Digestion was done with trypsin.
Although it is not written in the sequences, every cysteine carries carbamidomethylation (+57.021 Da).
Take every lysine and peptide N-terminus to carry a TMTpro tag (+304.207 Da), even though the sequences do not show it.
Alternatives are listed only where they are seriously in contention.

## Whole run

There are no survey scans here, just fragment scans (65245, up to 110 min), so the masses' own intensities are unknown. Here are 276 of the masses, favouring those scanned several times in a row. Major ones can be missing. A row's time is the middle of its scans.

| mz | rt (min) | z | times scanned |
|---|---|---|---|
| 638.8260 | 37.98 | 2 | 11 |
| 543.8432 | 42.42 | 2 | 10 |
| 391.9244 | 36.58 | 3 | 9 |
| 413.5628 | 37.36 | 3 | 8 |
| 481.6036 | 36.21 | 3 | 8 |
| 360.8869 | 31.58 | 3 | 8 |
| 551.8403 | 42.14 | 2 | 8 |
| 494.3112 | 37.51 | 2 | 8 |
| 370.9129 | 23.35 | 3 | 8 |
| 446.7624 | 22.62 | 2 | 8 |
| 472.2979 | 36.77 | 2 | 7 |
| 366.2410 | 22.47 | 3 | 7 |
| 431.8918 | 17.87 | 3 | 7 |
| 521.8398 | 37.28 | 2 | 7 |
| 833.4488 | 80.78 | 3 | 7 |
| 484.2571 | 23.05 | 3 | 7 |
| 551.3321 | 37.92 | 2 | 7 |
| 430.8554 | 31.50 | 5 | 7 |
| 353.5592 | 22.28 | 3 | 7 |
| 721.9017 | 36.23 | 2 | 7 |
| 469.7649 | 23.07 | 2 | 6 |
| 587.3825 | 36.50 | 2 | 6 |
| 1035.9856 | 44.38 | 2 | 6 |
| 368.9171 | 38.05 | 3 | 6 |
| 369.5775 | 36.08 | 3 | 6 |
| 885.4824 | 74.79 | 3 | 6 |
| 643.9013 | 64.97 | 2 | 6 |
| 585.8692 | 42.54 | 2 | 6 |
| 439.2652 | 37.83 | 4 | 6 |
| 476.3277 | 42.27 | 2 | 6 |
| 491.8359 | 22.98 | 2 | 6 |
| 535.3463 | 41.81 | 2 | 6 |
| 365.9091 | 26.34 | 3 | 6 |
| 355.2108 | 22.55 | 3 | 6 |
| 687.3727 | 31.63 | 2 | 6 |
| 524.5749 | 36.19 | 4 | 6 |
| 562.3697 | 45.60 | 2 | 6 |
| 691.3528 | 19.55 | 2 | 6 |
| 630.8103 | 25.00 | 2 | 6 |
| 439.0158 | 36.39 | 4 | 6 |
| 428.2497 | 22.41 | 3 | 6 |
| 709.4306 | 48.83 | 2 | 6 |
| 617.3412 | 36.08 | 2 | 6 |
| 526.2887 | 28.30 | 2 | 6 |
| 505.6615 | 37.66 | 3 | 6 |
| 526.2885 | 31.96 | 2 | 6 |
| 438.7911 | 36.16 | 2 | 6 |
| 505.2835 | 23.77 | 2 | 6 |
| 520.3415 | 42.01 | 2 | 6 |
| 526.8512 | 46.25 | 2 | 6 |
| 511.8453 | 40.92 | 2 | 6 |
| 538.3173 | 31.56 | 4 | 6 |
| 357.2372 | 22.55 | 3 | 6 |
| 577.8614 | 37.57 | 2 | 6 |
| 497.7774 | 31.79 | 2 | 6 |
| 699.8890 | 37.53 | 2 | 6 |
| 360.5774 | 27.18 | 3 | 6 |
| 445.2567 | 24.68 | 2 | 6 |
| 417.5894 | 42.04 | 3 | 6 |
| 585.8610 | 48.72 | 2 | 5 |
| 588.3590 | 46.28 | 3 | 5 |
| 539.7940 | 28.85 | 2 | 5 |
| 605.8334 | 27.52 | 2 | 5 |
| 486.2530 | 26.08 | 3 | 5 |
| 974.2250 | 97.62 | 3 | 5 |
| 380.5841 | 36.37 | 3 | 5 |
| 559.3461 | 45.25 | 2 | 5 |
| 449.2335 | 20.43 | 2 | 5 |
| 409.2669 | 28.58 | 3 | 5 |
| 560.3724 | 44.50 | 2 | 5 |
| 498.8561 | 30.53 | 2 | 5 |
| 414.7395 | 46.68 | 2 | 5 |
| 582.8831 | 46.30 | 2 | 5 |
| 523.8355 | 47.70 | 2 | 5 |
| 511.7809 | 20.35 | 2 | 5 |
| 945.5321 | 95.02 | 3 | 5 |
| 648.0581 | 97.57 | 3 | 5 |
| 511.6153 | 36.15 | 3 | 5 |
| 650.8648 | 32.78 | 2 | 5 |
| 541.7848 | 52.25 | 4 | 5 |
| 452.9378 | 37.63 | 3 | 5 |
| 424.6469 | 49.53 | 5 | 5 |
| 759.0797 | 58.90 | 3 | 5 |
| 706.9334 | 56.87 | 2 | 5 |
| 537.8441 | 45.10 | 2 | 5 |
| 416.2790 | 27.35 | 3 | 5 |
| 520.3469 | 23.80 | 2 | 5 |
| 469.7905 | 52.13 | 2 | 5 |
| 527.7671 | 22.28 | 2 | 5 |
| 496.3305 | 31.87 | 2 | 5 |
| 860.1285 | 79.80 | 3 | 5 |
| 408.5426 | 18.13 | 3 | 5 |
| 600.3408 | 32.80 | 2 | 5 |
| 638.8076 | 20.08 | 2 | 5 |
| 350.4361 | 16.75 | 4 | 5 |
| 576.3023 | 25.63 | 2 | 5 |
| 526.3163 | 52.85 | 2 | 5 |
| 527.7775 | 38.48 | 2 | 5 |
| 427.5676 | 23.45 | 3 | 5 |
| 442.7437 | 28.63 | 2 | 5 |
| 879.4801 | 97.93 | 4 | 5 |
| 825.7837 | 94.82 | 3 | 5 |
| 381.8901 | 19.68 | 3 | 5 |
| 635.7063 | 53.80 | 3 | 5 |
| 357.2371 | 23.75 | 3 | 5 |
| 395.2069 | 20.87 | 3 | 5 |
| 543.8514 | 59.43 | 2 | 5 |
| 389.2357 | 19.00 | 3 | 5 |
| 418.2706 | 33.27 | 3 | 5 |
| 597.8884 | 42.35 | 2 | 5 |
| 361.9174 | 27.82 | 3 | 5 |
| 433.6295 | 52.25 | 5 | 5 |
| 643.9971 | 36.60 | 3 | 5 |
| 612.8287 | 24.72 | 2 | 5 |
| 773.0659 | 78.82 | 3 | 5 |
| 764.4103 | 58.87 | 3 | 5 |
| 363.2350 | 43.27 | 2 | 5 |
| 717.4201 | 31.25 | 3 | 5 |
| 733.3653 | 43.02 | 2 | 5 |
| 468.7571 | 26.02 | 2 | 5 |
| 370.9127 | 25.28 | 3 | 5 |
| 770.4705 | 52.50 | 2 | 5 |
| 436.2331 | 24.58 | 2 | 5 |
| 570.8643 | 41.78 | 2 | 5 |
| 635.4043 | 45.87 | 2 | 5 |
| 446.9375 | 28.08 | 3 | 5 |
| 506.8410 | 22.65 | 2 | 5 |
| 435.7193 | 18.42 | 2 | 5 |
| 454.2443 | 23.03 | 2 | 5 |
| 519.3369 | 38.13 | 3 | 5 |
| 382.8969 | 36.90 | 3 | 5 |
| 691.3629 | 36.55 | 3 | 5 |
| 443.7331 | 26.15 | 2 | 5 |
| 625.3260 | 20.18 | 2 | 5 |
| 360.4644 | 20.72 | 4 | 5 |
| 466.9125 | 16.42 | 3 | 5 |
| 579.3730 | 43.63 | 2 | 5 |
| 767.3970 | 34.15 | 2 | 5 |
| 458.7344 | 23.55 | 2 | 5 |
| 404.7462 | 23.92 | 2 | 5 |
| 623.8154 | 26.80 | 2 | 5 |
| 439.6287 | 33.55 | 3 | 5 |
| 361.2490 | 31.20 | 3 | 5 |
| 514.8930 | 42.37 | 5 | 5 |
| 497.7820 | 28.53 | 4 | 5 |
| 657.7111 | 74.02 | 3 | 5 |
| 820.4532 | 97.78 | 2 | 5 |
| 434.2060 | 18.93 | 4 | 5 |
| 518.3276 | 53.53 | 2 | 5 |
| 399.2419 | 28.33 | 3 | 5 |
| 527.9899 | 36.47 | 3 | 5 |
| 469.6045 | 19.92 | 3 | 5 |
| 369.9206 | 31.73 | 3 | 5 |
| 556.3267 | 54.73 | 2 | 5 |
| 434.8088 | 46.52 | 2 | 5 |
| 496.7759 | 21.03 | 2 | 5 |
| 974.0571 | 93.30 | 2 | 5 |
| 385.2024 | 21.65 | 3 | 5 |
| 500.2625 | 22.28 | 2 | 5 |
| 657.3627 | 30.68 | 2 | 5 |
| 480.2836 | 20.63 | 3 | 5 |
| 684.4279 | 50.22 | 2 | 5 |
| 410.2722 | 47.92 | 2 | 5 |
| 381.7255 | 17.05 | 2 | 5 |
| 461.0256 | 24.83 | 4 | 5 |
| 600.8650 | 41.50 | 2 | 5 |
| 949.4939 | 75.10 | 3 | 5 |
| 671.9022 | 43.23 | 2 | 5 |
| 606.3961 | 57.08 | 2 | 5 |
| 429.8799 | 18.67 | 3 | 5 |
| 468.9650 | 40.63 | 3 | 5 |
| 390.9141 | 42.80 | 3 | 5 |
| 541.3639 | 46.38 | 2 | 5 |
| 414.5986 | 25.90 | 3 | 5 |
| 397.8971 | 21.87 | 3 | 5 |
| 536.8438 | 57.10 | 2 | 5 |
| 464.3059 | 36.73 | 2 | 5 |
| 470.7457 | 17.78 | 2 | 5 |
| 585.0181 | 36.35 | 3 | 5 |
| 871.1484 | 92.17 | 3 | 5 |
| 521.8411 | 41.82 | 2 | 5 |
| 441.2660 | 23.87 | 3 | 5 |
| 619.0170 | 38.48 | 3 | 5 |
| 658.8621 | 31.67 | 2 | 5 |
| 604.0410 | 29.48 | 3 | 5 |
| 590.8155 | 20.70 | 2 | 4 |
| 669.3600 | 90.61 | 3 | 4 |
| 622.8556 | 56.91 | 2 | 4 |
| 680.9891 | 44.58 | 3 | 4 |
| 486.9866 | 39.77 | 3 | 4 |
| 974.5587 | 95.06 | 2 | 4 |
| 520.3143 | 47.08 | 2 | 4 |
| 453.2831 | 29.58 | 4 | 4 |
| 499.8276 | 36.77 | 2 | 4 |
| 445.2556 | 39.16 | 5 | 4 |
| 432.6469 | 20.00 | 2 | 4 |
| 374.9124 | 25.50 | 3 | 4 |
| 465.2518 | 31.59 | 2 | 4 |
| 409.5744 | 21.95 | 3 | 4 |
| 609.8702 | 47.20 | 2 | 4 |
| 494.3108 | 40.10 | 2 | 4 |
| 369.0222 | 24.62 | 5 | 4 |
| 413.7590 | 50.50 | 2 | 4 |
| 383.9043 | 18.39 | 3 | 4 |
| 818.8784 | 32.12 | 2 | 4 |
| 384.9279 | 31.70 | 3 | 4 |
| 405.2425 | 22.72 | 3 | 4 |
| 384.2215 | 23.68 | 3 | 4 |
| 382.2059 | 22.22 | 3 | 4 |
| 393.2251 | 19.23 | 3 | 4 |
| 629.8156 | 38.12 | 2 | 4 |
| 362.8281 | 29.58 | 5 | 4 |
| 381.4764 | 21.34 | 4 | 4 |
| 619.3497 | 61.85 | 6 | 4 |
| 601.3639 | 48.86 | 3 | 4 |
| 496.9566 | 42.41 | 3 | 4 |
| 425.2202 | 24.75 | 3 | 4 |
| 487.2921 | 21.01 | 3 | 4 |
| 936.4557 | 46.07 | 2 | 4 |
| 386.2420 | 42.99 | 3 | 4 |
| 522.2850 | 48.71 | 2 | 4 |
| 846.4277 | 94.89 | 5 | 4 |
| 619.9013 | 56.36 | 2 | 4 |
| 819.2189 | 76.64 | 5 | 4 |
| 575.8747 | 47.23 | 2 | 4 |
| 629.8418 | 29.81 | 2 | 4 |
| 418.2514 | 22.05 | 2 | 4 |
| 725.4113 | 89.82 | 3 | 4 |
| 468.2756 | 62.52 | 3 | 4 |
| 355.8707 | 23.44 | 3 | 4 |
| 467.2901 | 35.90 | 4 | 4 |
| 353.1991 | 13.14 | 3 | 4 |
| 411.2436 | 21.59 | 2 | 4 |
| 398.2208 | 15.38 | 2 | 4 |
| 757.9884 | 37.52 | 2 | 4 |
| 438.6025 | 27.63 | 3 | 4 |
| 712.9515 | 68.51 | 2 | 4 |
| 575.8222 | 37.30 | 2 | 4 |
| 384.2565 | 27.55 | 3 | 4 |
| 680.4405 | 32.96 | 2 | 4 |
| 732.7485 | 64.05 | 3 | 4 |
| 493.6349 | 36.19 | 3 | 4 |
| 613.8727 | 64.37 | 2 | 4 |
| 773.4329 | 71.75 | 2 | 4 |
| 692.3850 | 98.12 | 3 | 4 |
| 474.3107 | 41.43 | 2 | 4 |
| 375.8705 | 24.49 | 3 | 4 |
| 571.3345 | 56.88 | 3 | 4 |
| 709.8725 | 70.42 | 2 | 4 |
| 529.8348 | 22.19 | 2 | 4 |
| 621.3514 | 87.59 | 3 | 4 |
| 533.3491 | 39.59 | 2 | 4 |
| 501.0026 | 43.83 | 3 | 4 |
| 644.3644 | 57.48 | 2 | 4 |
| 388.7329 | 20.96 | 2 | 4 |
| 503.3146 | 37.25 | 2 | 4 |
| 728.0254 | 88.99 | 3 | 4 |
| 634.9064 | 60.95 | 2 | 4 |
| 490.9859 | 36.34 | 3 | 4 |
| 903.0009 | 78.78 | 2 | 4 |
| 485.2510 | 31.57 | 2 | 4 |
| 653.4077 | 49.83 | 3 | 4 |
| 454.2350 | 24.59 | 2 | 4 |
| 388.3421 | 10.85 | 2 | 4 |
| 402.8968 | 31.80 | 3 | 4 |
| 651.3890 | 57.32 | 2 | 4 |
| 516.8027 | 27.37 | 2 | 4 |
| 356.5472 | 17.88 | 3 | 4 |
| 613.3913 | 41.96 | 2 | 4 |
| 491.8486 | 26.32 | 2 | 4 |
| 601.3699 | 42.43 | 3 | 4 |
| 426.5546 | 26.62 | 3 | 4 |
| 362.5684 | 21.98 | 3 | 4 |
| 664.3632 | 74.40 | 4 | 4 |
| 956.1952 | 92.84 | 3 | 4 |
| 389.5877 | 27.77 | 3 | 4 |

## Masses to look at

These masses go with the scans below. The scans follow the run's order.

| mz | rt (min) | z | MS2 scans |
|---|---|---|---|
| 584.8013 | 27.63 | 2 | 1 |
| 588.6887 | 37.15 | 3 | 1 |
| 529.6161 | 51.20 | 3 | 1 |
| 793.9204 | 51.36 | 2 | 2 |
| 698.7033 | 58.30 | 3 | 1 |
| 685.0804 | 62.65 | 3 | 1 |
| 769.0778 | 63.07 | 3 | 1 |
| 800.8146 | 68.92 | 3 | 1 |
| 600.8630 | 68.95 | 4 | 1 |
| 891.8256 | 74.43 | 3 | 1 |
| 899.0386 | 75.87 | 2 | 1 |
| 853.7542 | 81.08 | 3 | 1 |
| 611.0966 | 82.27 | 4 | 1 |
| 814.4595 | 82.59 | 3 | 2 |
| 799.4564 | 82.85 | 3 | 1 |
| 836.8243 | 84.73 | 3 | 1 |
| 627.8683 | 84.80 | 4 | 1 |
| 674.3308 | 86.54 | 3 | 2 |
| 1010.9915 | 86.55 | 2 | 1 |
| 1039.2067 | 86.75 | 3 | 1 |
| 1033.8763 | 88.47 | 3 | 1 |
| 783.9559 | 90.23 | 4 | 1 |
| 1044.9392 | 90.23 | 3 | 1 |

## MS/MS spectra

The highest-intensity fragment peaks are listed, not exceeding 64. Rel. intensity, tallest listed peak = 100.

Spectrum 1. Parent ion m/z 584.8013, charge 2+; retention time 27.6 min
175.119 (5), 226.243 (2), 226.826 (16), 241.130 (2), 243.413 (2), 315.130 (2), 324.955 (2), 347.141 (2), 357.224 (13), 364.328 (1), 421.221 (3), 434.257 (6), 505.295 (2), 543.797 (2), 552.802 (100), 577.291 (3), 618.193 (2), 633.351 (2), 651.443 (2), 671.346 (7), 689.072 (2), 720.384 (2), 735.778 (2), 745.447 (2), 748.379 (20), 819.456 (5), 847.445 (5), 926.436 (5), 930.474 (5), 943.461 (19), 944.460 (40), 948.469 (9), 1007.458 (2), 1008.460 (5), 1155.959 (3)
What it could be:
* EAGADVM[Oxidation]R	0.90
Matched peaks:
* 552.802 = prec-CH4SO^2
* 748.379 = b5
* 357.224 = y3-CH4SO
* 671.346 = y7-CH4SO
* 434.257 = b1
* 819.456 = a6
* 175.119 = y1
* 847.445 = b6
* 421.221 = y3
* 720.384 = a5
* 505.295 = b2
* 633.351 = b4

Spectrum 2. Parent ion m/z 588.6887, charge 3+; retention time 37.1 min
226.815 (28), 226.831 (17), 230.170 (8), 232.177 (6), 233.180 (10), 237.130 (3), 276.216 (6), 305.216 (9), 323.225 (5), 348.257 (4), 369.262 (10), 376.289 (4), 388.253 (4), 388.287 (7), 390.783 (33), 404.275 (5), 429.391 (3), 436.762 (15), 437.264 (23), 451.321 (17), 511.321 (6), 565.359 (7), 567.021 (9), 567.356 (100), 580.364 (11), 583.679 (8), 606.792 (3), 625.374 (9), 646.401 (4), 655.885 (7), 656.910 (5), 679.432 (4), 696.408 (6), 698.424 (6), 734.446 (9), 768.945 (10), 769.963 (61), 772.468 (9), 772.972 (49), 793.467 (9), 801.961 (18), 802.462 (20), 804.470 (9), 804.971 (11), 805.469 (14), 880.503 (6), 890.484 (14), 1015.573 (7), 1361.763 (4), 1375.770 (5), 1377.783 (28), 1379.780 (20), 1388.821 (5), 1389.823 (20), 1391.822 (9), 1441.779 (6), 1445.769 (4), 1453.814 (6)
What it could be:
* M[Oxidation]KSNVEK	0.90
Matched peaks:
* 567.356 = prec-CH4SO^3
* 451.321 = y1
* 580.364 = y2
* 793.467 = y4
* 305.216 = tag ion
* 880.503 = y5
* 656.910 = y6^2
* 679.432 = y3

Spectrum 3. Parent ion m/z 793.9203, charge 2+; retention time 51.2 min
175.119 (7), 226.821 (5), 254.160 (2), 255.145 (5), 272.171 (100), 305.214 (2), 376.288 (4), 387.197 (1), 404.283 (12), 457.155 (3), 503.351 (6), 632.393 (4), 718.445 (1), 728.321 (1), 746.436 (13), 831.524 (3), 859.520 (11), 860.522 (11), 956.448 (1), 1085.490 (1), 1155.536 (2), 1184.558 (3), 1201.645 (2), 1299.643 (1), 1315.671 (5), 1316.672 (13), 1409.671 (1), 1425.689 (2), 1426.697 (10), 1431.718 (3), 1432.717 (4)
What it could be:
* VVENIPEDDPR	0.99
Matched peaks:
* 272.171 = y2
* 746.436 = b4
* 404.283 = b1
* 859.520 = b5
* 860.522 = b5 iso1
* 175.119 = y1
* 503.351 = b2
* 1315.671 = b9
* 255.145 = y2-NH3
* 632.393 = b3
* 376.288 = a1
* 831.524 = a5
* 457.155 = internal PEDD
* 305.214 = tag ion
* 254.160 = y2-H2O
* 728.321 = y6
* 387.197 = y3
* 718.445 = a4

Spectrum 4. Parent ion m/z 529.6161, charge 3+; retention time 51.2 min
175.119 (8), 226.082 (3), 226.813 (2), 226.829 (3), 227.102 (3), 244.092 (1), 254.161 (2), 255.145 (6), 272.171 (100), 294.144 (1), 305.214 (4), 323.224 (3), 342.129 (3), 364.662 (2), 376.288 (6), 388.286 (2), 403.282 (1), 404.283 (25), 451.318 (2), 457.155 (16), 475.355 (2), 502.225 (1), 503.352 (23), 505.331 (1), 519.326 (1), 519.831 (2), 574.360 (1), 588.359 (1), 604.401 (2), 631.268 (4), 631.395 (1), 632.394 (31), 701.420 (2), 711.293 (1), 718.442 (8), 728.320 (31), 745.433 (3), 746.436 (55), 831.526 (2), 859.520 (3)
Same neutral mass as scan 3, at another charge and at about the same time. Shared peaks include scan 3's b1, b2, b3, b4, b5, y1, y2 and y6.
What it could be:
* VVENIPEDDPR	0.99
Matched peaks:
* 272.171 = y2
* 746.436 = b4
* 632.394 = b3
* 728.320 = y6
* 404.283 = b1
* 503.352 = b2
* 457.155 = internal PEDD
* 175.119 = y1
* 718.442 = a4
* 376.288 = a1
* 255.145 = y2-NH3
* 305.214 = tag ion
* 631.268 = y5
* 342.129 = internal PED
* 859.520 = b5
* 227.102 = internal PE
* 226.082 = internal EN-H2O
* 604.401 = a3
* 831.526 = a5
* 475.355 = a2
* 364.662 = y6^2
* 254.161 = y2-H2O
* 244.092 = internal EN
* 711.293 = y6-NH3
* 502.225 = y4

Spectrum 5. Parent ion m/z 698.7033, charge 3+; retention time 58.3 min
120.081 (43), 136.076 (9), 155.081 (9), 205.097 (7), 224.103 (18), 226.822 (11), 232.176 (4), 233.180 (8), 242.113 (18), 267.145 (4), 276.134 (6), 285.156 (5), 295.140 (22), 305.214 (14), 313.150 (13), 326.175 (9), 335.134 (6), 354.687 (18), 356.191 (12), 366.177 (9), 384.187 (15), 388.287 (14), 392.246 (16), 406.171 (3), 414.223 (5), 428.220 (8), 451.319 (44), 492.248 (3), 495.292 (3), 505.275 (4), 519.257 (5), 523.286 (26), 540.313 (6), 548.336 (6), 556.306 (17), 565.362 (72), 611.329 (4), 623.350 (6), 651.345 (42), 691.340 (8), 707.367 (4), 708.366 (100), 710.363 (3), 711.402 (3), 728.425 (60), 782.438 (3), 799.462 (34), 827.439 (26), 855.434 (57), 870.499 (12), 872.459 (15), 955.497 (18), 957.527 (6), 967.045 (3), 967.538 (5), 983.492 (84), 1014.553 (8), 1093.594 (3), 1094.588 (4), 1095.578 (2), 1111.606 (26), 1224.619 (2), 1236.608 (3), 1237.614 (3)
What it could be:
* SMQGFQPGSAAYNK	0.99
Matched peaks:
* 708.366 = b4
* 983.492 = b6
* 565.362 = y2
* 728.425 = y3
* 855.434 = b5
* 451.319 = y1
* 120.081 = imm. F
* 651.345 = b3
* 799.462 = y4
* 827.439 = a5
* 1111.606 = y8
* 523.286 = b2
* 242.113 = internal PGS
* 955.497 = a6
* 224.103 = internal PGS-H2O
* 556.306 = y8^2
* 392.246 = b1
* 384.187 = internal PGSAA
* 305.214 = tag ion
* 313.150 = internal PGSA
* 870.499 = y5
* 136.076 = imm. Y
* 155.081 = internal PG
* 691.340 = b4-NH3
* 1014.553 = y7
* 205.097 = internal GF
* 957.527 = y6
* 623.350 = a3
* 276.134 = internal FQ
* 548.336 = y2-NH3
* 1094.588 = y8-NH3
* 505.275 = b2-H2O
* 611.329 = y9-H2O^2
* 711.402 = y3-NH3
* 1093.594 = y8-H2O
* 782.438 = y4-NH3
* 495.292 = a2

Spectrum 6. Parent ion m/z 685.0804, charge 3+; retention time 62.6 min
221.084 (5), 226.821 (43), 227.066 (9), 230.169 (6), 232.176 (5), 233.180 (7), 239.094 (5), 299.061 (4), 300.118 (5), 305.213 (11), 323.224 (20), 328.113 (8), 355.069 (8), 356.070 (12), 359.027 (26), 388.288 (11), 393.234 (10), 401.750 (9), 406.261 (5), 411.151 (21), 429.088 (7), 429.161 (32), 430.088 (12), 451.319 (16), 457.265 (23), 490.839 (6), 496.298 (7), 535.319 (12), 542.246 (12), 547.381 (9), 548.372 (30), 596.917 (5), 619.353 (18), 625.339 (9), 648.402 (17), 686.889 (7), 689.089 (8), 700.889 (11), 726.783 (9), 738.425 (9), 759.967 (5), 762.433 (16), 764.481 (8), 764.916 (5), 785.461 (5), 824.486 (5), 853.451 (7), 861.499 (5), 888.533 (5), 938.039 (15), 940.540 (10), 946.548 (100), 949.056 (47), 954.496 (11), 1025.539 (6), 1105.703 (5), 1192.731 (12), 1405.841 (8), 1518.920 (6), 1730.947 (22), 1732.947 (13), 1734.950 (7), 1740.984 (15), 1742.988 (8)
What it could be:
* TELNVSSVQKLAR	0.90
Matched peaks:
* 762.433 = b4
* 1192.731 = y8
* 305.213 = tag ion
* 1405.841 = y10
* 1518.920 = y11
* 824.486 = y12^2
* 759.967 = y11^2
* 1105.703 = y7
* 406.261 = b1
* 861.499 = b5
Likely also present: VMIHQPLGGYQGQATDIEIHAR (4+, m/z 685.36): y4 496.298, b2 535.319, y5 625.339, b3 648.402, y6 738.425, b4 785.461, y7 853.451, y8 954.496, y9 1025.539

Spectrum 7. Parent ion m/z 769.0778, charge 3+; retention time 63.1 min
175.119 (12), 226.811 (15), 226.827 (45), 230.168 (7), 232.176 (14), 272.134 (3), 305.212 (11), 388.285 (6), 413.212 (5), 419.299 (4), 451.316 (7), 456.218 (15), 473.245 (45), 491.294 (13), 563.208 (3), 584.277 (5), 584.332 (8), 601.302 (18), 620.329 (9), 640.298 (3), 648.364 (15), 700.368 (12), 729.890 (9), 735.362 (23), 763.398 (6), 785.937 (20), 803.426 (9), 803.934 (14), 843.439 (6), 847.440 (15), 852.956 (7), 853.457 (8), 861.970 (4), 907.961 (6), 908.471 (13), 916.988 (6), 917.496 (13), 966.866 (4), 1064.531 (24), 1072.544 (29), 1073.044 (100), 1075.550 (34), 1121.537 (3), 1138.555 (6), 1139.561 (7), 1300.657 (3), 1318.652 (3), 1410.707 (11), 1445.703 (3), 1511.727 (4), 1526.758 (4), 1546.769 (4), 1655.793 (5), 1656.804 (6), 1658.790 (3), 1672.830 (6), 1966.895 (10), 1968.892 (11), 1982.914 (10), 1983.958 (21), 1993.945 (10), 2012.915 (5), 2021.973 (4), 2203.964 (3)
What it could be:
* WEDKQYFVQPSNR	0.99
Matched peaks:
* 473.245 = y4
* 735.362 = b3
* 785.937 = y10^2
* 601.302 = y5
* 456.218 = y4-NH3
* 847.440 = y7
* 648.364 = b5^2
* 803.934 = b7^2 iso1
* 908.471 = b9-NH3^2
* 491.294 = b1
* 917.496 = b9^2 iso1
* 175.119 = y1
* 700.368 = y6
* 305.212 = tag ion
* 803.426 = b7^2
* 729.890 = b6^2
* 620.329 = b2
* 584.332 = b4^2
* 853.457 = b8^2 iso1
* 1139.561 = y9 iso1
* 852.956 = b8^2
* 916.988 = b9^2
* 763.398 = prec-NH3^3
* 1138.555 = y9
* 907.961 = y12^2
* 843.439 = y11^2
* 584.277 = y5-NH3
* 1121.537 = y9-NH3
* 272.134 = y2-NH3

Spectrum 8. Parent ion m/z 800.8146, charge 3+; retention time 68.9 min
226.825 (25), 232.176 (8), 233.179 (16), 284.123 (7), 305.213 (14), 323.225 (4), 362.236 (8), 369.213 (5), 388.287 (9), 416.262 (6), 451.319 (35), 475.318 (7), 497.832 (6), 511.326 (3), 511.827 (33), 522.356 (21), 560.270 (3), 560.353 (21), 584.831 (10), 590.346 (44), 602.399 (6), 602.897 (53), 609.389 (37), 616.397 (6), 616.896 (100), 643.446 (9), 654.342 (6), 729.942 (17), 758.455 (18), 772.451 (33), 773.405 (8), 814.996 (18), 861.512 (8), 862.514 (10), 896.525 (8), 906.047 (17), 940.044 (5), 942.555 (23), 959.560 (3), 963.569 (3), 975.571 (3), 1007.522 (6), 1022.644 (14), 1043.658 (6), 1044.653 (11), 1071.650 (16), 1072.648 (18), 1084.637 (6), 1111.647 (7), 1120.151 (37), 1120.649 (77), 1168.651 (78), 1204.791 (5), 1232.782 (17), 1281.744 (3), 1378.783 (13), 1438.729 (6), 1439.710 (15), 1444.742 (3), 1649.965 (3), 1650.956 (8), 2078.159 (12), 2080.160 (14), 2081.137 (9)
What it could be:
* GIDKPIPEGLYSAK	0.99
Matched peaks:
* 616.896 = b6^2
* 1168.651 = y8
* 590.346 = b3
* 609.389 = y3
* 451.319 = y1
* 772.451 = y4
* 511.827 = b4^2
* 942.555 = y6
* 560.353 = b5^2
* 522.356 = y2
* 758.455 = b9^2
* 814.996 = b10^2
* 729.942 = b8^2
* 1232.782 = b6
* 906.047 = y11^2
* 305.213 = tag ion
* 1022.644 = b4
* 1378.783 = y10
* 584.831 = y8^2
* 643.446 = internal KPI
* 896.525 = b11^2
* 362.236 = b1
* 475.318 = b2
* 284.123 = internal PEG
* 940.044 = b12^2
* 1204.791 = a6
* 1281.744 = y9
* 963.569 = y12^2
* 560.270 = internal PEGLY

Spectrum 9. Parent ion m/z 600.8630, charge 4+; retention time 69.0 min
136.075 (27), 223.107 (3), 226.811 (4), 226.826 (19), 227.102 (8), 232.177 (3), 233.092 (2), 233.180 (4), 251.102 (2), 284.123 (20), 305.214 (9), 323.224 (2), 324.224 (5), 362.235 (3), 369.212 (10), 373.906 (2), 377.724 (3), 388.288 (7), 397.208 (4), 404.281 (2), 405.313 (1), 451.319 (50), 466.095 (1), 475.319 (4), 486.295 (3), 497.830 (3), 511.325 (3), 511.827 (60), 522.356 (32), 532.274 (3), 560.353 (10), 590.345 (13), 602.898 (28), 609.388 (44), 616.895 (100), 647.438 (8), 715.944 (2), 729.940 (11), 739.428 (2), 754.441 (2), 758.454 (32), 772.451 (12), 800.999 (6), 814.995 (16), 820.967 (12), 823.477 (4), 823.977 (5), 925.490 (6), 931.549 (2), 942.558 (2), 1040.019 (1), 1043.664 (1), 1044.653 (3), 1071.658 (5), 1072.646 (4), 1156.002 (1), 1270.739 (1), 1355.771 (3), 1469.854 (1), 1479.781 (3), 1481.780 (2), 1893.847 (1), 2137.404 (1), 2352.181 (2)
The same neutral mass as scan 8, at another charge and at about the same time. Recurring here: scan 8's b8^2, b9^2, b10^2, y1, y2, y3, y4 and y6.
What it could be:
* GIDKPIPEGLYSAK	0.99
Matched peaks:
* 616.895 = b6^2
* 511.827 = b4^2
* 451.319 = y1
* 609.388 = y3
* 758.454 = b9^2
* 522.356 = y2
* 136.075 = imm. Y
* 284.123 = internal PEG
* 814.995 = b10^2
* 590.345 = b3
* 772.451 = y4
* 729.940 = b8^2
* 560.353 = b5^2
* 305.214 = tag ion
* 227.102 = internal PE
* 475.319 = b2
* 397.208 = internal IPEG
* 362.235 = b1
* 223.107 = internal YS-CO
* 377.724 = y4-H2O^2
* 754.441 = y4-H2O
* 251.102 = internal YS
* 942.558 = y6
* 233.092 = internal YS-H2O

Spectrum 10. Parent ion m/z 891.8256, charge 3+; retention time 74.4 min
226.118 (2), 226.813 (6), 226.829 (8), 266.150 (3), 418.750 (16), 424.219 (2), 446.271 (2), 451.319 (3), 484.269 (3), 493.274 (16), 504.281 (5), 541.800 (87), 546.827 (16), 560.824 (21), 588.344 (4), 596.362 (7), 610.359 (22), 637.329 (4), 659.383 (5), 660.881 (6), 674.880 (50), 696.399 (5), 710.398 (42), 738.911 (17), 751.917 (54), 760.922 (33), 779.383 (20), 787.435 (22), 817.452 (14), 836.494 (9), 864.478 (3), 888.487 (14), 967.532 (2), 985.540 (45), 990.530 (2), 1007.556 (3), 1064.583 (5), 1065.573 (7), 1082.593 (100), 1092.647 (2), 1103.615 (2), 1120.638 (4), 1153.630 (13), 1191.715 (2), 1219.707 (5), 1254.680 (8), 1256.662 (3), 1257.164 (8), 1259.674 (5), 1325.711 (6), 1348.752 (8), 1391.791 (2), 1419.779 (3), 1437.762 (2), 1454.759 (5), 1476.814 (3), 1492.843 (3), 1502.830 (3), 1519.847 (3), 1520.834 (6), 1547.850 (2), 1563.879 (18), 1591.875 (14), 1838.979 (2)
What it could be:
* FRIDGNLVEATAPPAGTAAAIASR	0.99
Matched peaks:
* 1082.593 = y12
* 541.800 = y12^2
* 751.917 = b11-H2O^2
* 674.880 = b9^2
* 985.540 = y11
* 710.398 = b10^2
* 760.922 = b11^2
* 610.359 = b8^2
* 787.435 = b12-H2O^2
* 560.824 = b7^2
* 1563.879 = a12
* 493.274 = y11^2
* 418.750 = b4^2
* 888.487 = y10
* 817.452 = y9
* 1591.875 = b12
* 1153.630 = y13
* 836.494 = b4
* 1254.680 = y14
* 1348.752 = b9
* 1065.573 = y12-NH3
* 1325.711 = y15
* 1520.834 = b11
* 659.383 = y7
* 1454.759 = y16
* 1219.707 = b8
* 1064.583 = y12-H2O
* 504.281 = b6^2
* 588.344 = y6
* 1120.638 = b7
* 484.269 = y11-H2O^2
* 266.150 = internal APP
* 1007.556 = b6
* 1492.843 = a11
* 1419.779 = b10
* 1502.830 = b11-H2O
* 1103.615 = b7-NH3
* 226.118 = internal PAG
* 1092.647 = a7
* 1391.791 = a10
* 1191.715 = a8
* 446.271 = y4
* 967.532 = y11-H2O
* 990.530 = b6-NH3
* 424.219 = internal PPAGT

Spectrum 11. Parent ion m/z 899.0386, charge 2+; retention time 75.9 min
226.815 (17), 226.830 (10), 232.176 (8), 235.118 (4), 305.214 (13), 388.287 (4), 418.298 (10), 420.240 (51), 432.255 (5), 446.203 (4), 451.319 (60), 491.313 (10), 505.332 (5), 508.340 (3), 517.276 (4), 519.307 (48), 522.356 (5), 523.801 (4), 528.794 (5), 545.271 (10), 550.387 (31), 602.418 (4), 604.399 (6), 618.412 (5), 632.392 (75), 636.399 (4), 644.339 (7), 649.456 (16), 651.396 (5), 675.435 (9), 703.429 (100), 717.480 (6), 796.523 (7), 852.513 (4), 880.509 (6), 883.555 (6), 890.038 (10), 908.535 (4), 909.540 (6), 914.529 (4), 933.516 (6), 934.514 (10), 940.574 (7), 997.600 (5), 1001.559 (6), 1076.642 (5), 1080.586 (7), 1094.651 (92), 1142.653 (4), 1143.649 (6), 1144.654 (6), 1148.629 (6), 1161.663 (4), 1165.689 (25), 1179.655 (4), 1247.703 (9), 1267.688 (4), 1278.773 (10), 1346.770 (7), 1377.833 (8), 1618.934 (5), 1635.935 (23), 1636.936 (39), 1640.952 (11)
What it could be:
* DVLAPGGSFVVK	0.99
Matched peaks:
* 703.429 = b4
* 1094.651 = y8
* 632.392 = b3
* 451.319 = y1
* 420.240 = b1
* 519.307 = b2
* 550.387 = y2
* 1165.689 = y9
* 649.456 = y3
* 305.214 = tag ion
* 1278.773 = y10
* 491.313 = a2
* 545.271 = internal PGGSFV
* 890.038 = prec-H2O^2
* 675.435 = a4
* 1247.703 = b10
* 1377.833 = y11
* 940.574 = y6
* 1346.770 = b11
* 796.523 = y4
* 883.555 = y5
* 1148.629 = b9
* 1001.559 = b8
* 604.399 = a3
* 997.600 = y7
* 1076.642 = y8-H2O
* 446.203 = internal PGGSF
* 914.529 = b7

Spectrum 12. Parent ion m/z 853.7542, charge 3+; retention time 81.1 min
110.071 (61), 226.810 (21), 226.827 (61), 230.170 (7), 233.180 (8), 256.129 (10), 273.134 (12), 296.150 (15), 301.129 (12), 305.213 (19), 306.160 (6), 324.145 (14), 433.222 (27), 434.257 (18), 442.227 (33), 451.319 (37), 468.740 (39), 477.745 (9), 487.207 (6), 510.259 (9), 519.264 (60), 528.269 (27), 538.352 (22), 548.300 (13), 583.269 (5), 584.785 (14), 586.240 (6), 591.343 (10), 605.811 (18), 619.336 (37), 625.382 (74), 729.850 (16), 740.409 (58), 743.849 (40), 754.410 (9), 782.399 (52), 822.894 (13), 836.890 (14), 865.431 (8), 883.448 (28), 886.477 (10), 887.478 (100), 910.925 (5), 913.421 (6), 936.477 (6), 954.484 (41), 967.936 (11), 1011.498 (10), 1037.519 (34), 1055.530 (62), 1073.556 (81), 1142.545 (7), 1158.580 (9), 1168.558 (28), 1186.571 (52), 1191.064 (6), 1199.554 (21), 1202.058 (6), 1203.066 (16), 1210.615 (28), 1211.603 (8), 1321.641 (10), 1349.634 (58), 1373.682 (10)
What it could be:
* ENAYTATMYHWFDSSK	0.99
Matched peaks:
* 887.478 = y5
* 1073.556 = y6
* 625.382 = y3
* 1055.530 = b7
* 110.071 = imm. H
* 740.409 = y4
* 1349.634 = b9
* 782.399 = b4
* 1186.571 = b8
* 954.484 = b6
* 743.849 = b10^2
* 619.336 = b3
* 451.319 = y1
* 1037.519 = b7-H2O
* 883.448 = b5
* 1168.558 = b8-H2O
* 1210.615 = y7
* 538.352 = y2
* 305.213 = tag ion
* 605.811 = y7^2
* 434.257 = b1
* 296.150 = internal HW-CO
* 324.145 = internal HW
* 836.890 = b11^2
* 548.300 = b2
* 301.129 = internal YH
* 273.134 = internal YH-CO
* 967.936 = b13^2
* 591.343 = a3
* 1321.641 = a9
* 1373.682 = y8
* 1158.580 = a8
* 865.431 = b5-H2O
* 586.240 = internal HWFD
* 487.207 = internal YHW
* 936.477 = b6-H2O

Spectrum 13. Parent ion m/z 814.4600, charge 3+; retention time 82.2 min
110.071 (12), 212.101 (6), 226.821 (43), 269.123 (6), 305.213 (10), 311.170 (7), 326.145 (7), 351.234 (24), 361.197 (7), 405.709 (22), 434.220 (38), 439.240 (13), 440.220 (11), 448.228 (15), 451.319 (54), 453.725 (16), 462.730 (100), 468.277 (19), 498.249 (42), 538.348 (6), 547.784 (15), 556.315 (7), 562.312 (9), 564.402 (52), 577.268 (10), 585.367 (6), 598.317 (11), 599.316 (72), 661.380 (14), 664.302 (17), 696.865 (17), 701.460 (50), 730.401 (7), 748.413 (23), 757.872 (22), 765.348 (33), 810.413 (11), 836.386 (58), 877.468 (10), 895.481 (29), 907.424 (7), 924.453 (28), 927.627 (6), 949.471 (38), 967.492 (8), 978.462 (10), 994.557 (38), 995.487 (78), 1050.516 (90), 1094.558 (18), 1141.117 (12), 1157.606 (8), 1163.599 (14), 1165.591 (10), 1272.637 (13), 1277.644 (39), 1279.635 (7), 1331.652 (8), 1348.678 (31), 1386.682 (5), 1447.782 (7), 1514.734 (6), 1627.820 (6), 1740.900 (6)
What it could be:
* QEVSFVYDNQLLHLK	0.99
Matched peaks:
* 451.319 = y1
* 564.402 = y2
* 701.460 = y3
* 994.557 = b6
* 895.481 = b5
* 351.234 = y3^2
* 748.413 = b4
* 661.380 = b3
* 1272.637 = b8
* 110.071 = imm. H
* 305.213 = tag ion
* 877.468 = b5-H2O
* 562.312 = b2
* 1157.606 = b7
* 730.401 = b4-H2O
* 585.367 = y7^2
* 1627.820 = b11
* 1514.734 = b10
* 1740.900 = b12
* 927.627 = y5
* 1386.682 = b9
Likely also present: YMPNGGAVANITLATSESWR (3+, m/z 814.75): y2 361.197, y3 448.228, y4 577.268, b2 599.316, y5 664.302, y6 765.348, b4 810.413, y7 836.386, b6 924.453, y8 949.471, b7 995.487, y9 1050.516, b8 1094.558, y10 1163.599, b9 1165.591, y11 1277.644, b10 1279.635, y12 1348.678

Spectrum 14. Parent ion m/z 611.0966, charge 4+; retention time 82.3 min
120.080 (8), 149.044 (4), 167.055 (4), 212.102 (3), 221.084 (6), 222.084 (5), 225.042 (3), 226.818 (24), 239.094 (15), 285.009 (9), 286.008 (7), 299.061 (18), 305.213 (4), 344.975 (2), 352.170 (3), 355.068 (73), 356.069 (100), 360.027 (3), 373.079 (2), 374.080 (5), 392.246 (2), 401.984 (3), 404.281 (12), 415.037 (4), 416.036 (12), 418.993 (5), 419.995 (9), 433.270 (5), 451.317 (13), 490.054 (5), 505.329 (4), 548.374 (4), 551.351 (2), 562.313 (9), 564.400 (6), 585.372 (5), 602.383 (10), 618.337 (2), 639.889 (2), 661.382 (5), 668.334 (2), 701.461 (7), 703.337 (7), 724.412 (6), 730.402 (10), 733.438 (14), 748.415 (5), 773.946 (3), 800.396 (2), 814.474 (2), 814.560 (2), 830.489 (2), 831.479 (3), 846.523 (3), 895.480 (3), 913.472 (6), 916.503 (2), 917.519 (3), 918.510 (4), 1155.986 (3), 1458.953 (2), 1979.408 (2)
Same neutral mass as scan 13, at another charge and at about the same time. Recurring here: that scan's b2, b3, b4, b5, y1, y2, y3 and y7^2.
What it could be:
* QEVSFVYDNQLLHLK	0.99
Matched peaks:
* 451.317 = y1
* 730.402 = b4-H2O
* 562.313 = b2
* 120.080 = imm. F
* 701.461 = y3
* 564.400 = y2
* 724.412 = y9^2
* 748.415 = b4
* 433.270 = b1
* 585.372 = y7^2
* 661.382 = b3
* 305.213 = tag ion
* 773.946 = y10^2
* 895.480 = b5

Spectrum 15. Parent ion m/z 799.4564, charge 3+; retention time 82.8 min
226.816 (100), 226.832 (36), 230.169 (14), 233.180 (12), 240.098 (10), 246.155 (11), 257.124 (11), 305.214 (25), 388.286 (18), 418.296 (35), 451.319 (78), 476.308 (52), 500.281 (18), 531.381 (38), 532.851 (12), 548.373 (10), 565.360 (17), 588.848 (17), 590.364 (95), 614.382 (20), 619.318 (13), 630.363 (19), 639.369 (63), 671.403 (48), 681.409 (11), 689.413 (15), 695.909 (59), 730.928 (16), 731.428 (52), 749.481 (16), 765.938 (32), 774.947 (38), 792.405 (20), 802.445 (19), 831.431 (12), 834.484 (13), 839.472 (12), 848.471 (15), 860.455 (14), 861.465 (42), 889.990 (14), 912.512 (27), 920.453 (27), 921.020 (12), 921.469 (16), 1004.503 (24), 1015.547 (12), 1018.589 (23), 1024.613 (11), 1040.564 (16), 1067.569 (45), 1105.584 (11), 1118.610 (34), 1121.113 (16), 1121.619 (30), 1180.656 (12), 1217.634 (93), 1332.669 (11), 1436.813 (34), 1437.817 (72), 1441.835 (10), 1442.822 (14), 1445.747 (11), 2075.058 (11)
What it could be:
* KVDIDPTVGLMPFQ[Deamidated]AR	0.80
* something unlisted	0.20
Matched peaks:
* 590.364 = b5^2
* 1217.634 = y11
* 476.308 = b3^2
* 305.214 = tag ion
* 689.413 = b7^2
* 619.318 = y5
* 532.851 = b4^2
* 1445.747 = y13
* 1332.669 = y12
* 246.155 = y2

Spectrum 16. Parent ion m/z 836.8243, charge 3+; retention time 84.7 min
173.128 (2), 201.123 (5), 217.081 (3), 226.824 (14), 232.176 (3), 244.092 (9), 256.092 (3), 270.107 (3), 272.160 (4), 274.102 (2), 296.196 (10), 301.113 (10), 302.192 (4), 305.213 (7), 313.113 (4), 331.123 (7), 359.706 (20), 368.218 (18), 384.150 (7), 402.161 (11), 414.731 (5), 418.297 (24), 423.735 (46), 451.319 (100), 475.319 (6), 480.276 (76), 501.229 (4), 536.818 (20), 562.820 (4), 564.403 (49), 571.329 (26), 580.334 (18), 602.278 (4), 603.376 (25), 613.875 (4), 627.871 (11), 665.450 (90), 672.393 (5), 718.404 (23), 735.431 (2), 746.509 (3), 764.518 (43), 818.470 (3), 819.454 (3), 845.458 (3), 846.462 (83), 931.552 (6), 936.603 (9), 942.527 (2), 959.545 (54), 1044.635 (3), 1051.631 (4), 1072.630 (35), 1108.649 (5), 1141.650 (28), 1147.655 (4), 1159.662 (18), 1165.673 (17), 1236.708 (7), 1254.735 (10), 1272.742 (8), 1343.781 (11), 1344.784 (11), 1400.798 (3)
What it could be:
* LGQDQLLSLAGGDTAVTIK	0.99
Matched peaks:
* 451.319 = y1
* 665.450 = y3
* 846.462 = b5
* 959.545 = b6
* 564.403 = y2
* 764.518 = y4
* 1072.630 = b7
* 1141.650 = b8-H2O
* 603.376 = b3
* 418.297 = b1
* 718.404 = b4
* 1159.662 = b8
* 1165.673 = y9
* 1344.784 = b10 iso1
* 1343.781 = b10
* 1254.735 = b9-H2O
* 301.113 = internal GQD
* 936.603 = y6
* 244.092 = internal QD
* 1272.742 = b9
* 1236.708 = y10
* 305.213 = tag ion
* 331.123 = internal GGDT
* 475.319 = b2
* 931.552 = a6
* 201.123 = internal LS
* 1108.649 = y8
* 1147.655 = y9-H2O
* 1051.631 = y7
* 272.160 = internal SLA
* 1400.798 = b11
* 818.470 = a5
* 1044.635 = a7
* 217.081 = internal DT
* 746.509 = y4-H2O
* 256.092 = internal GDT-H2O
* 274.102 = internal GDT
* 942.527 = b6-NH3
* 173.128 = internal LS-CO

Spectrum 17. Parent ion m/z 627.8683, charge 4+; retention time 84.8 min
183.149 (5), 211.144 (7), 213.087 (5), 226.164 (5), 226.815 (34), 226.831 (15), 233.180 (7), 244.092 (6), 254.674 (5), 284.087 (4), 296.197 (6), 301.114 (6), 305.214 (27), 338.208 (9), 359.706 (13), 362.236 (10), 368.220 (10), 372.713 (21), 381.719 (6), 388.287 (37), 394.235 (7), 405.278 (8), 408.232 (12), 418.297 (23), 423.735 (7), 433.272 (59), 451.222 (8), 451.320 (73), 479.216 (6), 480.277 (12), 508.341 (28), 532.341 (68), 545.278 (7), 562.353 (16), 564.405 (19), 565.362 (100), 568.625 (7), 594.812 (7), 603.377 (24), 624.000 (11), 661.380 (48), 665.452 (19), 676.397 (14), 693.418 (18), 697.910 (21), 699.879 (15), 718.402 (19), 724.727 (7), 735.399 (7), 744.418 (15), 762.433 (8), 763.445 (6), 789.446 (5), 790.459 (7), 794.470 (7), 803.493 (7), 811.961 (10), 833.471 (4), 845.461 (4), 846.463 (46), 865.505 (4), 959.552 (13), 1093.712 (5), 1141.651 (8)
Same neutral mass as scan 16, in a different charge state and at about the same time. Recurring here: scan 16's b1, b3, b4, b5, b6, y1, y2 and y3.
What it could be:
* LGQDQLLSLAGGDTAVTIK	0.90
Matched peaks:
* 451.320 = y1
* 846.463 = b5
* 305.214 = tag ion
* 603.377 = b3
* 418.297 = b1
* 564.405 = y2
* 665.452 = y3
* 718.402 = b4
* 959.552 = b6
* 1141.651 = b8-H2O
* 301.114 = internal GQD
* 226.164 = y1^2

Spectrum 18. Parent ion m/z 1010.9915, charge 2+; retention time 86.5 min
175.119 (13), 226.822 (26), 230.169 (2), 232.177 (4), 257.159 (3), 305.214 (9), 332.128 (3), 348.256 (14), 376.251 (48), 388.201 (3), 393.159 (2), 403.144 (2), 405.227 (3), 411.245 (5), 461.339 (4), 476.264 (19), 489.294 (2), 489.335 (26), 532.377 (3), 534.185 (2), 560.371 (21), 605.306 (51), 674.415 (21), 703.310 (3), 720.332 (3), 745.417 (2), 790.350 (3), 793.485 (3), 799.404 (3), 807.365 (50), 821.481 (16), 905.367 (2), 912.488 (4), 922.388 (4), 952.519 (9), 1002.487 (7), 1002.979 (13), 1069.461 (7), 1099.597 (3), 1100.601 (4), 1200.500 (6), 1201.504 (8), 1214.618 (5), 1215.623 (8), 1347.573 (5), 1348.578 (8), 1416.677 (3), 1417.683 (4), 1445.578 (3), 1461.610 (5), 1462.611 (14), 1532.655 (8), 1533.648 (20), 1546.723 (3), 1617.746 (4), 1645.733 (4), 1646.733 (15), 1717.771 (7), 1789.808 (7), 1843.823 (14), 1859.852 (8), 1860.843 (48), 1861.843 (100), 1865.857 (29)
What it could be:
* ALANFMFDSDEAMVR	0.99
Matched peaks:
* 605.306 = y5
* 807.365 = y7
* 376.251 = b1
* 489.335 = b2
* 560.371 = b3
* 674.415 = b4
* 476.264 = y4
* 821.481 = b5
* 348.256 = a1
* 175.119 = y1
* 952.519 = b6
* 305.214 = tag ion
* 1201.504 = y10 iso1
* 1348.578 = y11 iso1
* 1532.655 = y13
* 1069.461 = y9
* 1002.487 = prec-NH3^2
* 1200.500 = y10
* 1461.610 = y12
* 1214.618 = b8
* 1347.573 = y11
* 1417.683 = b10 iso1
* 1645.733 = y14
* 461.339 = a2
* 922.388 = y8
* 1100.601 = b7 iso1
* 720.332 = y6
* 257.159 = y2-NH3
* 405.227 = y3
* 388.201 = y3-NH3
* 1099.597 = b7
* 703.310 = y6-NH3
* 793.485 = a5
* 1416.677 = b10
* 532.377 = a3
* 332.128 = internal EAM
* 393.159 = internal NFM
* 403.144 = internal SDEA
* 905.367 = y8-NH3

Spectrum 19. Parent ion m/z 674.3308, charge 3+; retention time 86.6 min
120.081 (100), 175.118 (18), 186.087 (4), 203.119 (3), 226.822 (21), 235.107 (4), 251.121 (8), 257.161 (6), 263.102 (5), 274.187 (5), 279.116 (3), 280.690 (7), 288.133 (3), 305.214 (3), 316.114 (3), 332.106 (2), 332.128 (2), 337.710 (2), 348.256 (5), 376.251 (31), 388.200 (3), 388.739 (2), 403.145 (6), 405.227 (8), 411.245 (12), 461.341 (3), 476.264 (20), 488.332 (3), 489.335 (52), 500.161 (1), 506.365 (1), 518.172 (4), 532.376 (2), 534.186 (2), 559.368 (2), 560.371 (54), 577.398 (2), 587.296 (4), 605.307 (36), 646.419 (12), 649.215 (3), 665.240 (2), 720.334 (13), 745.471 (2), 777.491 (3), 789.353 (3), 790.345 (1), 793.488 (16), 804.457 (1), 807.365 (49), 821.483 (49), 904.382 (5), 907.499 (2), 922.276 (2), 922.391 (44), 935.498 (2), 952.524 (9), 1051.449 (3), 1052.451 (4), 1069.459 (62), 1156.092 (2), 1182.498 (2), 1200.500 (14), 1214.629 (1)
Same neutral mass as scan 18, in a different charge state and at about the same time. Shared peaks include that scan's y3, y4, y5, y6, y7, y8, y9 and y10.
What it could be:
* ALANFMFDSDEAMVR	0.99
Matched peaks:
* 120.081 = imm. F
* 1069.459 = y9
* 560.371 = b3
* 489.335 = b2
* 821.483 = b5
* 807.365 = y7
* 922.391 = y8
* 605.307 = y5
* 376.251 = b1
* 476.264 = y4
* 175.118 = y1
* 793.488 = a5
* 1200.500 = y10
* 720.334 = y6
* 952.524 = b6
* 251.121 = internal FM-CO
* 405.227 = y3
* 403.145 = internal SDEA
* 257.161 = y2-NH3
* 274.187 = y2
* 904.382 = y8-H2O
* 263.102 = internal FD
* 348.256 = a1
* 587.296 = y5-H2O
* 235.107 = internal FD-CO
* 186.087 = internal AN
* 1052.451 = y9-H2O iso1
* 279.116 = internal FM
* 789.353 = y7-H2O
* 388.200 = y3-NH3
* 305.214 = tag ion
* 203.119 = y3^2
* 461.341 = a2
* 1051.449 = y9-H2O
* 316.114 = internal DEA
* 532.376 = a3
* 935.498 = b6-NH3
* 332.128 = internal EAM
* 1182.498 = y10-H2O
* 332.106 = internal SDE
* 804.457 = b5-NH3
* 790.345 = y7-NH3
* 1214.629 = b8

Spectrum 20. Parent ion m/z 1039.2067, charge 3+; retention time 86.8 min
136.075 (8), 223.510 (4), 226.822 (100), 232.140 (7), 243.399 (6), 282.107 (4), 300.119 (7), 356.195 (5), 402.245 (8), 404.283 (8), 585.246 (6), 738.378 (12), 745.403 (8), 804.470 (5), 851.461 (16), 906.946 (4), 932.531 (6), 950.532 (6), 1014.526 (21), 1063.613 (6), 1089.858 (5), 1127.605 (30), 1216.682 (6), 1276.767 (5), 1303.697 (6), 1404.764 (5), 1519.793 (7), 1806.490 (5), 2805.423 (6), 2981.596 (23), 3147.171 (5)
What it could be:
* M[Oxidation]TAGGLYIPDSVADTSGNLQGFVVAVGR	0.90
Matched peaks:
* 1127.605 = b8
* 1014.526 = b7
* 851.461 = b6
* 738.378 = b5
* 402.245 = y4
* 136.075 = imm. Y
* 1519.793 = y15
* 232.140 = y2
* 300.119 = internal PDS
* 1303.697 = y13
* 1216.682 = y12
* 1063.613 = b8-CH4SO
* 932.531 = y9
* 950.532 = b7-CH4SO
* 1404.764 = y14
* 804.470 = y8
* 356.195 = internal NLQ
* 282.107 = internal PDS-H2O

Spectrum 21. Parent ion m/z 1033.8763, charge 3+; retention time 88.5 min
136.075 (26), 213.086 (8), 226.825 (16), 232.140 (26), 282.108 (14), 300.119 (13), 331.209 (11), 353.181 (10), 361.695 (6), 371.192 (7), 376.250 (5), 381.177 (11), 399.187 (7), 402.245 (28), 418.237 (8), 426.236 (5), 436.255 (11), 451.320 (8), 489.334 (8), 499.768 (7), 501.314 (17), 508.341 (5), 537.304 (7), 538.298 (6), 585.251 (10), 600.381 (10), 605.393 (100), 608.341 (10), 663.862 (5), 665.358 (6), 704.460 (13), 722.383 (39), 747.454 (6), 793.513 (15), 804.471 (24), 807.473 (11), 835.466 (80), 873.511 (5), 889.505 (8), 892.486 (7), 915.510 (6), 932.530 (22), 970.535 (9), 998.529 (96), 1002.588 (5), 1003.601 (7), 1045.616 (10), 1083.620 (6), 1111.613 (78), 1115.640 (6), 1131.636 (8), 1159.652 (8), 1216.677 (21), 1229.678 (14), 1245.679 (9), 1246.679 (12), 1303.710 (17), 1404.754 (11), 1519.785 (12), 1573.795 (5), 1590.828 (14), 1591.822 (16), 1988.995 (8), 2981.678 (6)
Relative to scan 20, the neutral mass is about 15.99 Da lighter. Recurring here: scan 20's y2, y4, y8, y9, y12, y13, y14 and y15. Shifted by that mass: that scan's b5 to 722.383, b6 to 835.466, b7 to 998.529, b8 to 1111.613.
What it could be:
* MTAGGLYIPDSVADTSGNLQGFVVAVGR	0.99
Matched peaks:
* 998.529 = b7
* 835.466 = b6
* 1111.613 = b8
* 722.383 = b5
* 402.245 = y4
* 232.140 = y2
* 136.075 = imm. Y
* 804.471 = y8
* 932.530 = y9
* 1216.677 = y12
* 501.314 = y5
* 1303.710 = y13
* 1591.822 = y16 iso1
* 282.108 = internal PDS-H2O
* 1590.828 = y16
* 300.119 = internal PDS
* 1519.785 = y15
* 807.473 = a6
* 331.209 = y3
* 436.255 = b1
* 1404.754 = y14
* 600.381 = y6
* 585.251 = internal PDSVAD
* 1045.616 = y10
* 608.341 = b3
* 970.535 = a7
* 1988.995 = y20
* 1159.652 = y11
* 213.086 = internal PD
* 537.304 = b2
* 399.187 = internal PDSV
* 665.358 = b4
* 1083.620 = a8
* 747.454 = y7
* 915.510 = y9-NH3
* 1573.795 = y16-NH3

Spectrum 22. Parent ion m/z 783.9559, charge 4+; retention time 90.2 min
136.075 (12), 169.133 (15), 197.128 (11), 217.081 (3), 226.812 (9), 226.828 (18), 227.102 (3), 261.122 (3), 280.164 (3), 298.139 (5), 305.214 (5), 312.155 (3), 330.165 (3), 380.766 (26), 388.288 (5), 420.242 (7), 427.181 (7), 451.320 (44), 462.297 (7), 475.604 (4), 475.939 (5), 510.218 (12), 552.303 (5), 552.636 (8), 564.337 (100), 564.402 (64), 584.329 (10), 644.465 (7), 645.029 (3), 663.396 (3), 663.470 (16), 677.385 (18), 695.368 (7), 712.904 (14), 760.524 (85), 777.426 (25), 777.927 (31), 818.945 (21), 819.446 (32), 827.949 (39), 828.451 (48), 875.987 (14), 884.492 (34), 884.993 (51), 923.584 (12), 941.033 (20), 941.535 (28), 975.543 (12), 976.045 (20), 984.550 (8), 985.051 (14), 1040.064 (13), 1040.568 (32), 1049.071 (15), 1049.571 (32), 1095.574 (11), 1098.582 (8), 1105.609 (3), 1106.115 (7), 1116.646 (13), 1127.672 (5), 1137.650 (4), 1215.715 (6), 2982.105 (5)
What it could be:
* DFQKPEAETLLSEIYPVLK	0.99
Matched peaks:
* 564.337 = b4^2
* 760.524 = y4
* 564.402 = y2
* 884.993 = b10^2 iso1
* 828.451 = b9^2 iso1
* 451.320 = y1
* 827.949 = b9^2
* 884.492 = b10^2
* 1040.568 = b13-H2O^2 iso1
* 1049.571 = b13^2 iso1
* 819.446 = b9-H2O^2 iso1
* 777.927 = b8^2 iso1
* 941.535 = b11^2 iso1
* 380.766 = y4^2
* 777.426 = b8^2
* 818.945 = b9-H2O^2
* 976.045 = b12-H2O^2 iso1
* 941.033 = b11^2
* 677.385 = b6^2
* 663.470 = y3
* 1049.071 = b13^2
* 169.133 = internal PV-CO
* 712.904 = b7^2
* 985.051 = b12^2 iso1
* 1040.064 = b13-H2O^2
* 923.584 = y5
* 136.075 = imm. Y
* 975.543 = b12-H2O^2
* 197.128 = internal PV
* 984.550 = b12^2
* 462.297 = y5^2
* 427.181 = internal PEAE
* 420.242 = b1
* 695.368 = b3
* 1106.115 = b14^2 iso1
* 1127.672 = b4
* 298.139 = internal PEA
* 305.214 = tag ion
* 330.165 = internal LSE
* 227.102 = internal PE
* 312.155 = internal LSE-H2O
* 261.122 = internal YP
* 217.081 = internal SE
* 1105.609 = b14^2
Likely also present: ILLLDEDVPLSIEM[Oxidation]K (3+, m/z 784.79): b3 644.465, b7 1116.646, y7 1137.650, b8 1215.715

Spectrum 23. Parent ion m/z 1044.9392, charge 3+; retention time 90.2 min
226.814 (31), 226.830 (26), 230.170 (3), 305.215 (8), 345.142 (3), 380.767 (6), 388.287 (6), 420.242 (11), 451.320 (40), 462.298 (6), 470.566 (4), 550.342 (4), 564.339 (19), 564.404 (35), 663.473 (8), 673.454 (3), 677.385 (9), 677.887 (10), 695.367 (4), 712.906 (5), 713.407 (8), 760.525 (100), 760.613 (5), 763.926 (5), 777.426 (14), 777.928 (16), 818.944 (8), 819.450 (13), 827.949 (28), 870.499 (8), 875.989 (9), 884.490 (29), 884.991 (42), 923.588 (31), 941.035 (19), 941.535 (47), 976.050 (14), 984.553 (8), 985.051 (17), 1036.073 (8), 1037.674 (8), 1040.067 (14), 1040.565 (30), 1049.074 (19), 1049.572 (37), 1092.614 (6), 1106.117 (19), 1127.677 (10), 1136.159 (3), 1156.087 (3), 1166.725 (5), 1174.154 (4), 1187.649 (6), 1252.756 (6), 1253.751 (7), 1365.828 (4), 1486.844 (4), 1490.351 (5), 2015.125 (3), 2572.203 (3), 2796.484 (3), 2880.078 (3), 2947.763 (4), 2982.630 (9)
The same neutral mass as scan 22, at another charge and at about the same time. Shared peaks include that scan's b13^2, y1, y2, y3, y4, y4^2, y5 and y5^2.
What it could be:
* DFQKPEAETLLSEIYPVLK	0.99
Matched peaks:
* 760.525 = y4
* 884.991 = b10^2 iso1
* 451.320 = y1
* 1049.572 = b13^2 iso1
* 564.404 = y2
* 923.588 = y5
* 1040.565 = b13-NH3^2
* 884.490 = b10^2
* 827.949 = b9^2
* 941.035 = b11^2
* 1049.074 = b13^2
* 564.339 = b4^2
* 985.051 = b12^2 iso1
* 777.928 = b8^2 iso1
* 1040.067 = b13-H2O^2
* 777.426 = b8^2
* 819.450 = b9-H2O^2 iso1
* 420.242 = b1
* 677.887 = b6^2 iso1
* 1127.677 = b4
* 677.385 = b6^2
* 713.407 = b7^2 iso1
* 305.215 = tag ion
* 818.944 = b9-H2O^2
* 663.473 = y3
* 984.553 = b12^2
* 1253.751 = y8 iso1
* 380.767 = y4^2
* 462.298 = y5^2
* 1252.756 = y8
* 712.906 = b7^2
* 1365.828 = y9
* 695.367 = b3

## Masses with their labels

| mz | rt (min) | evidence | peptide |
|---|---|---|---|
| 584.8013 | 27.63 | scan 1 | EAGADVM[Oxidation]R |
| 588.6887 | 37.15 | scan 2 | M[Oxidation]KSNVEK |
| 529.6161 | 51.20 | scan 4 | VVENIPEDDPR |
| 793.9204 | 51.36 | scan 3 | VVENIPEDDPR |
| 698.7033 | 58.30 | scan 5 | SMQGFQPGSAAYNK |
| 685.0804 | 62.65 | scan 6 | TELNVSSVQKLAR |
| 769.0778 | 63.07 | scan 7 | WEDKQYFVQPSNR |
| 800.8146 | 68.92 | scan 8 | GIDKPIPEGLYSAK |
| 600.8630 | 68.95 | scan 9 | GIDKPIPEGLYSAK |
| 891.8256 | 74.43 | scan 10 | FRIDGNLVEATAPPAGTAAAIASR |
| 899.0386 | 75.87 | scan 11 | DVLAPGGSFVVK |
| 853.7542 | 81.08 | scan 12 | ENAYTATMYHWFDSSK |
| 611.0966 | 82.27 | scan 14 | QEVSFVYDNQLLHLK |
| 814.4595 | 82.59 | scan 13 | QEVSFVYDNQLLHLK |
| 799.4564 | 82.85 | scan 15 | KVDIDPTVGLMPFQ[Deamidated]AR (uncertain) |
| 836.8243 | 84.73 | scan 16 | LGQDQLLSLAGGDTAVTIK |
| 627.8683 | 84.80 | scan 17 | LGQDQLLSLAGGDTAVTIK |
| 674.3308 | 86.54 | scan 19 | ALANFMFDSDEAMVR |
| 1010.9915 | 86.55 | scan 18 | ALANFMFDSDEAMVR |
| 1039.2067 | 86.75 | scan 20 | M[Oxidation]TAGGLYIPDSVADTSGNLQGFVVAVGR |
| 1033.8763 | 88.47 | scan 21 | MTAGGLYIPDSVADTSGNLQGFVVAVGR |
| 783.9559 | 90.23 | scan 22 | DFQKPEAETLLSEIYPVLK |
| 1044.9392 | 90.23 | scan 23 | DFQKPEAETLLSEIYPVLK |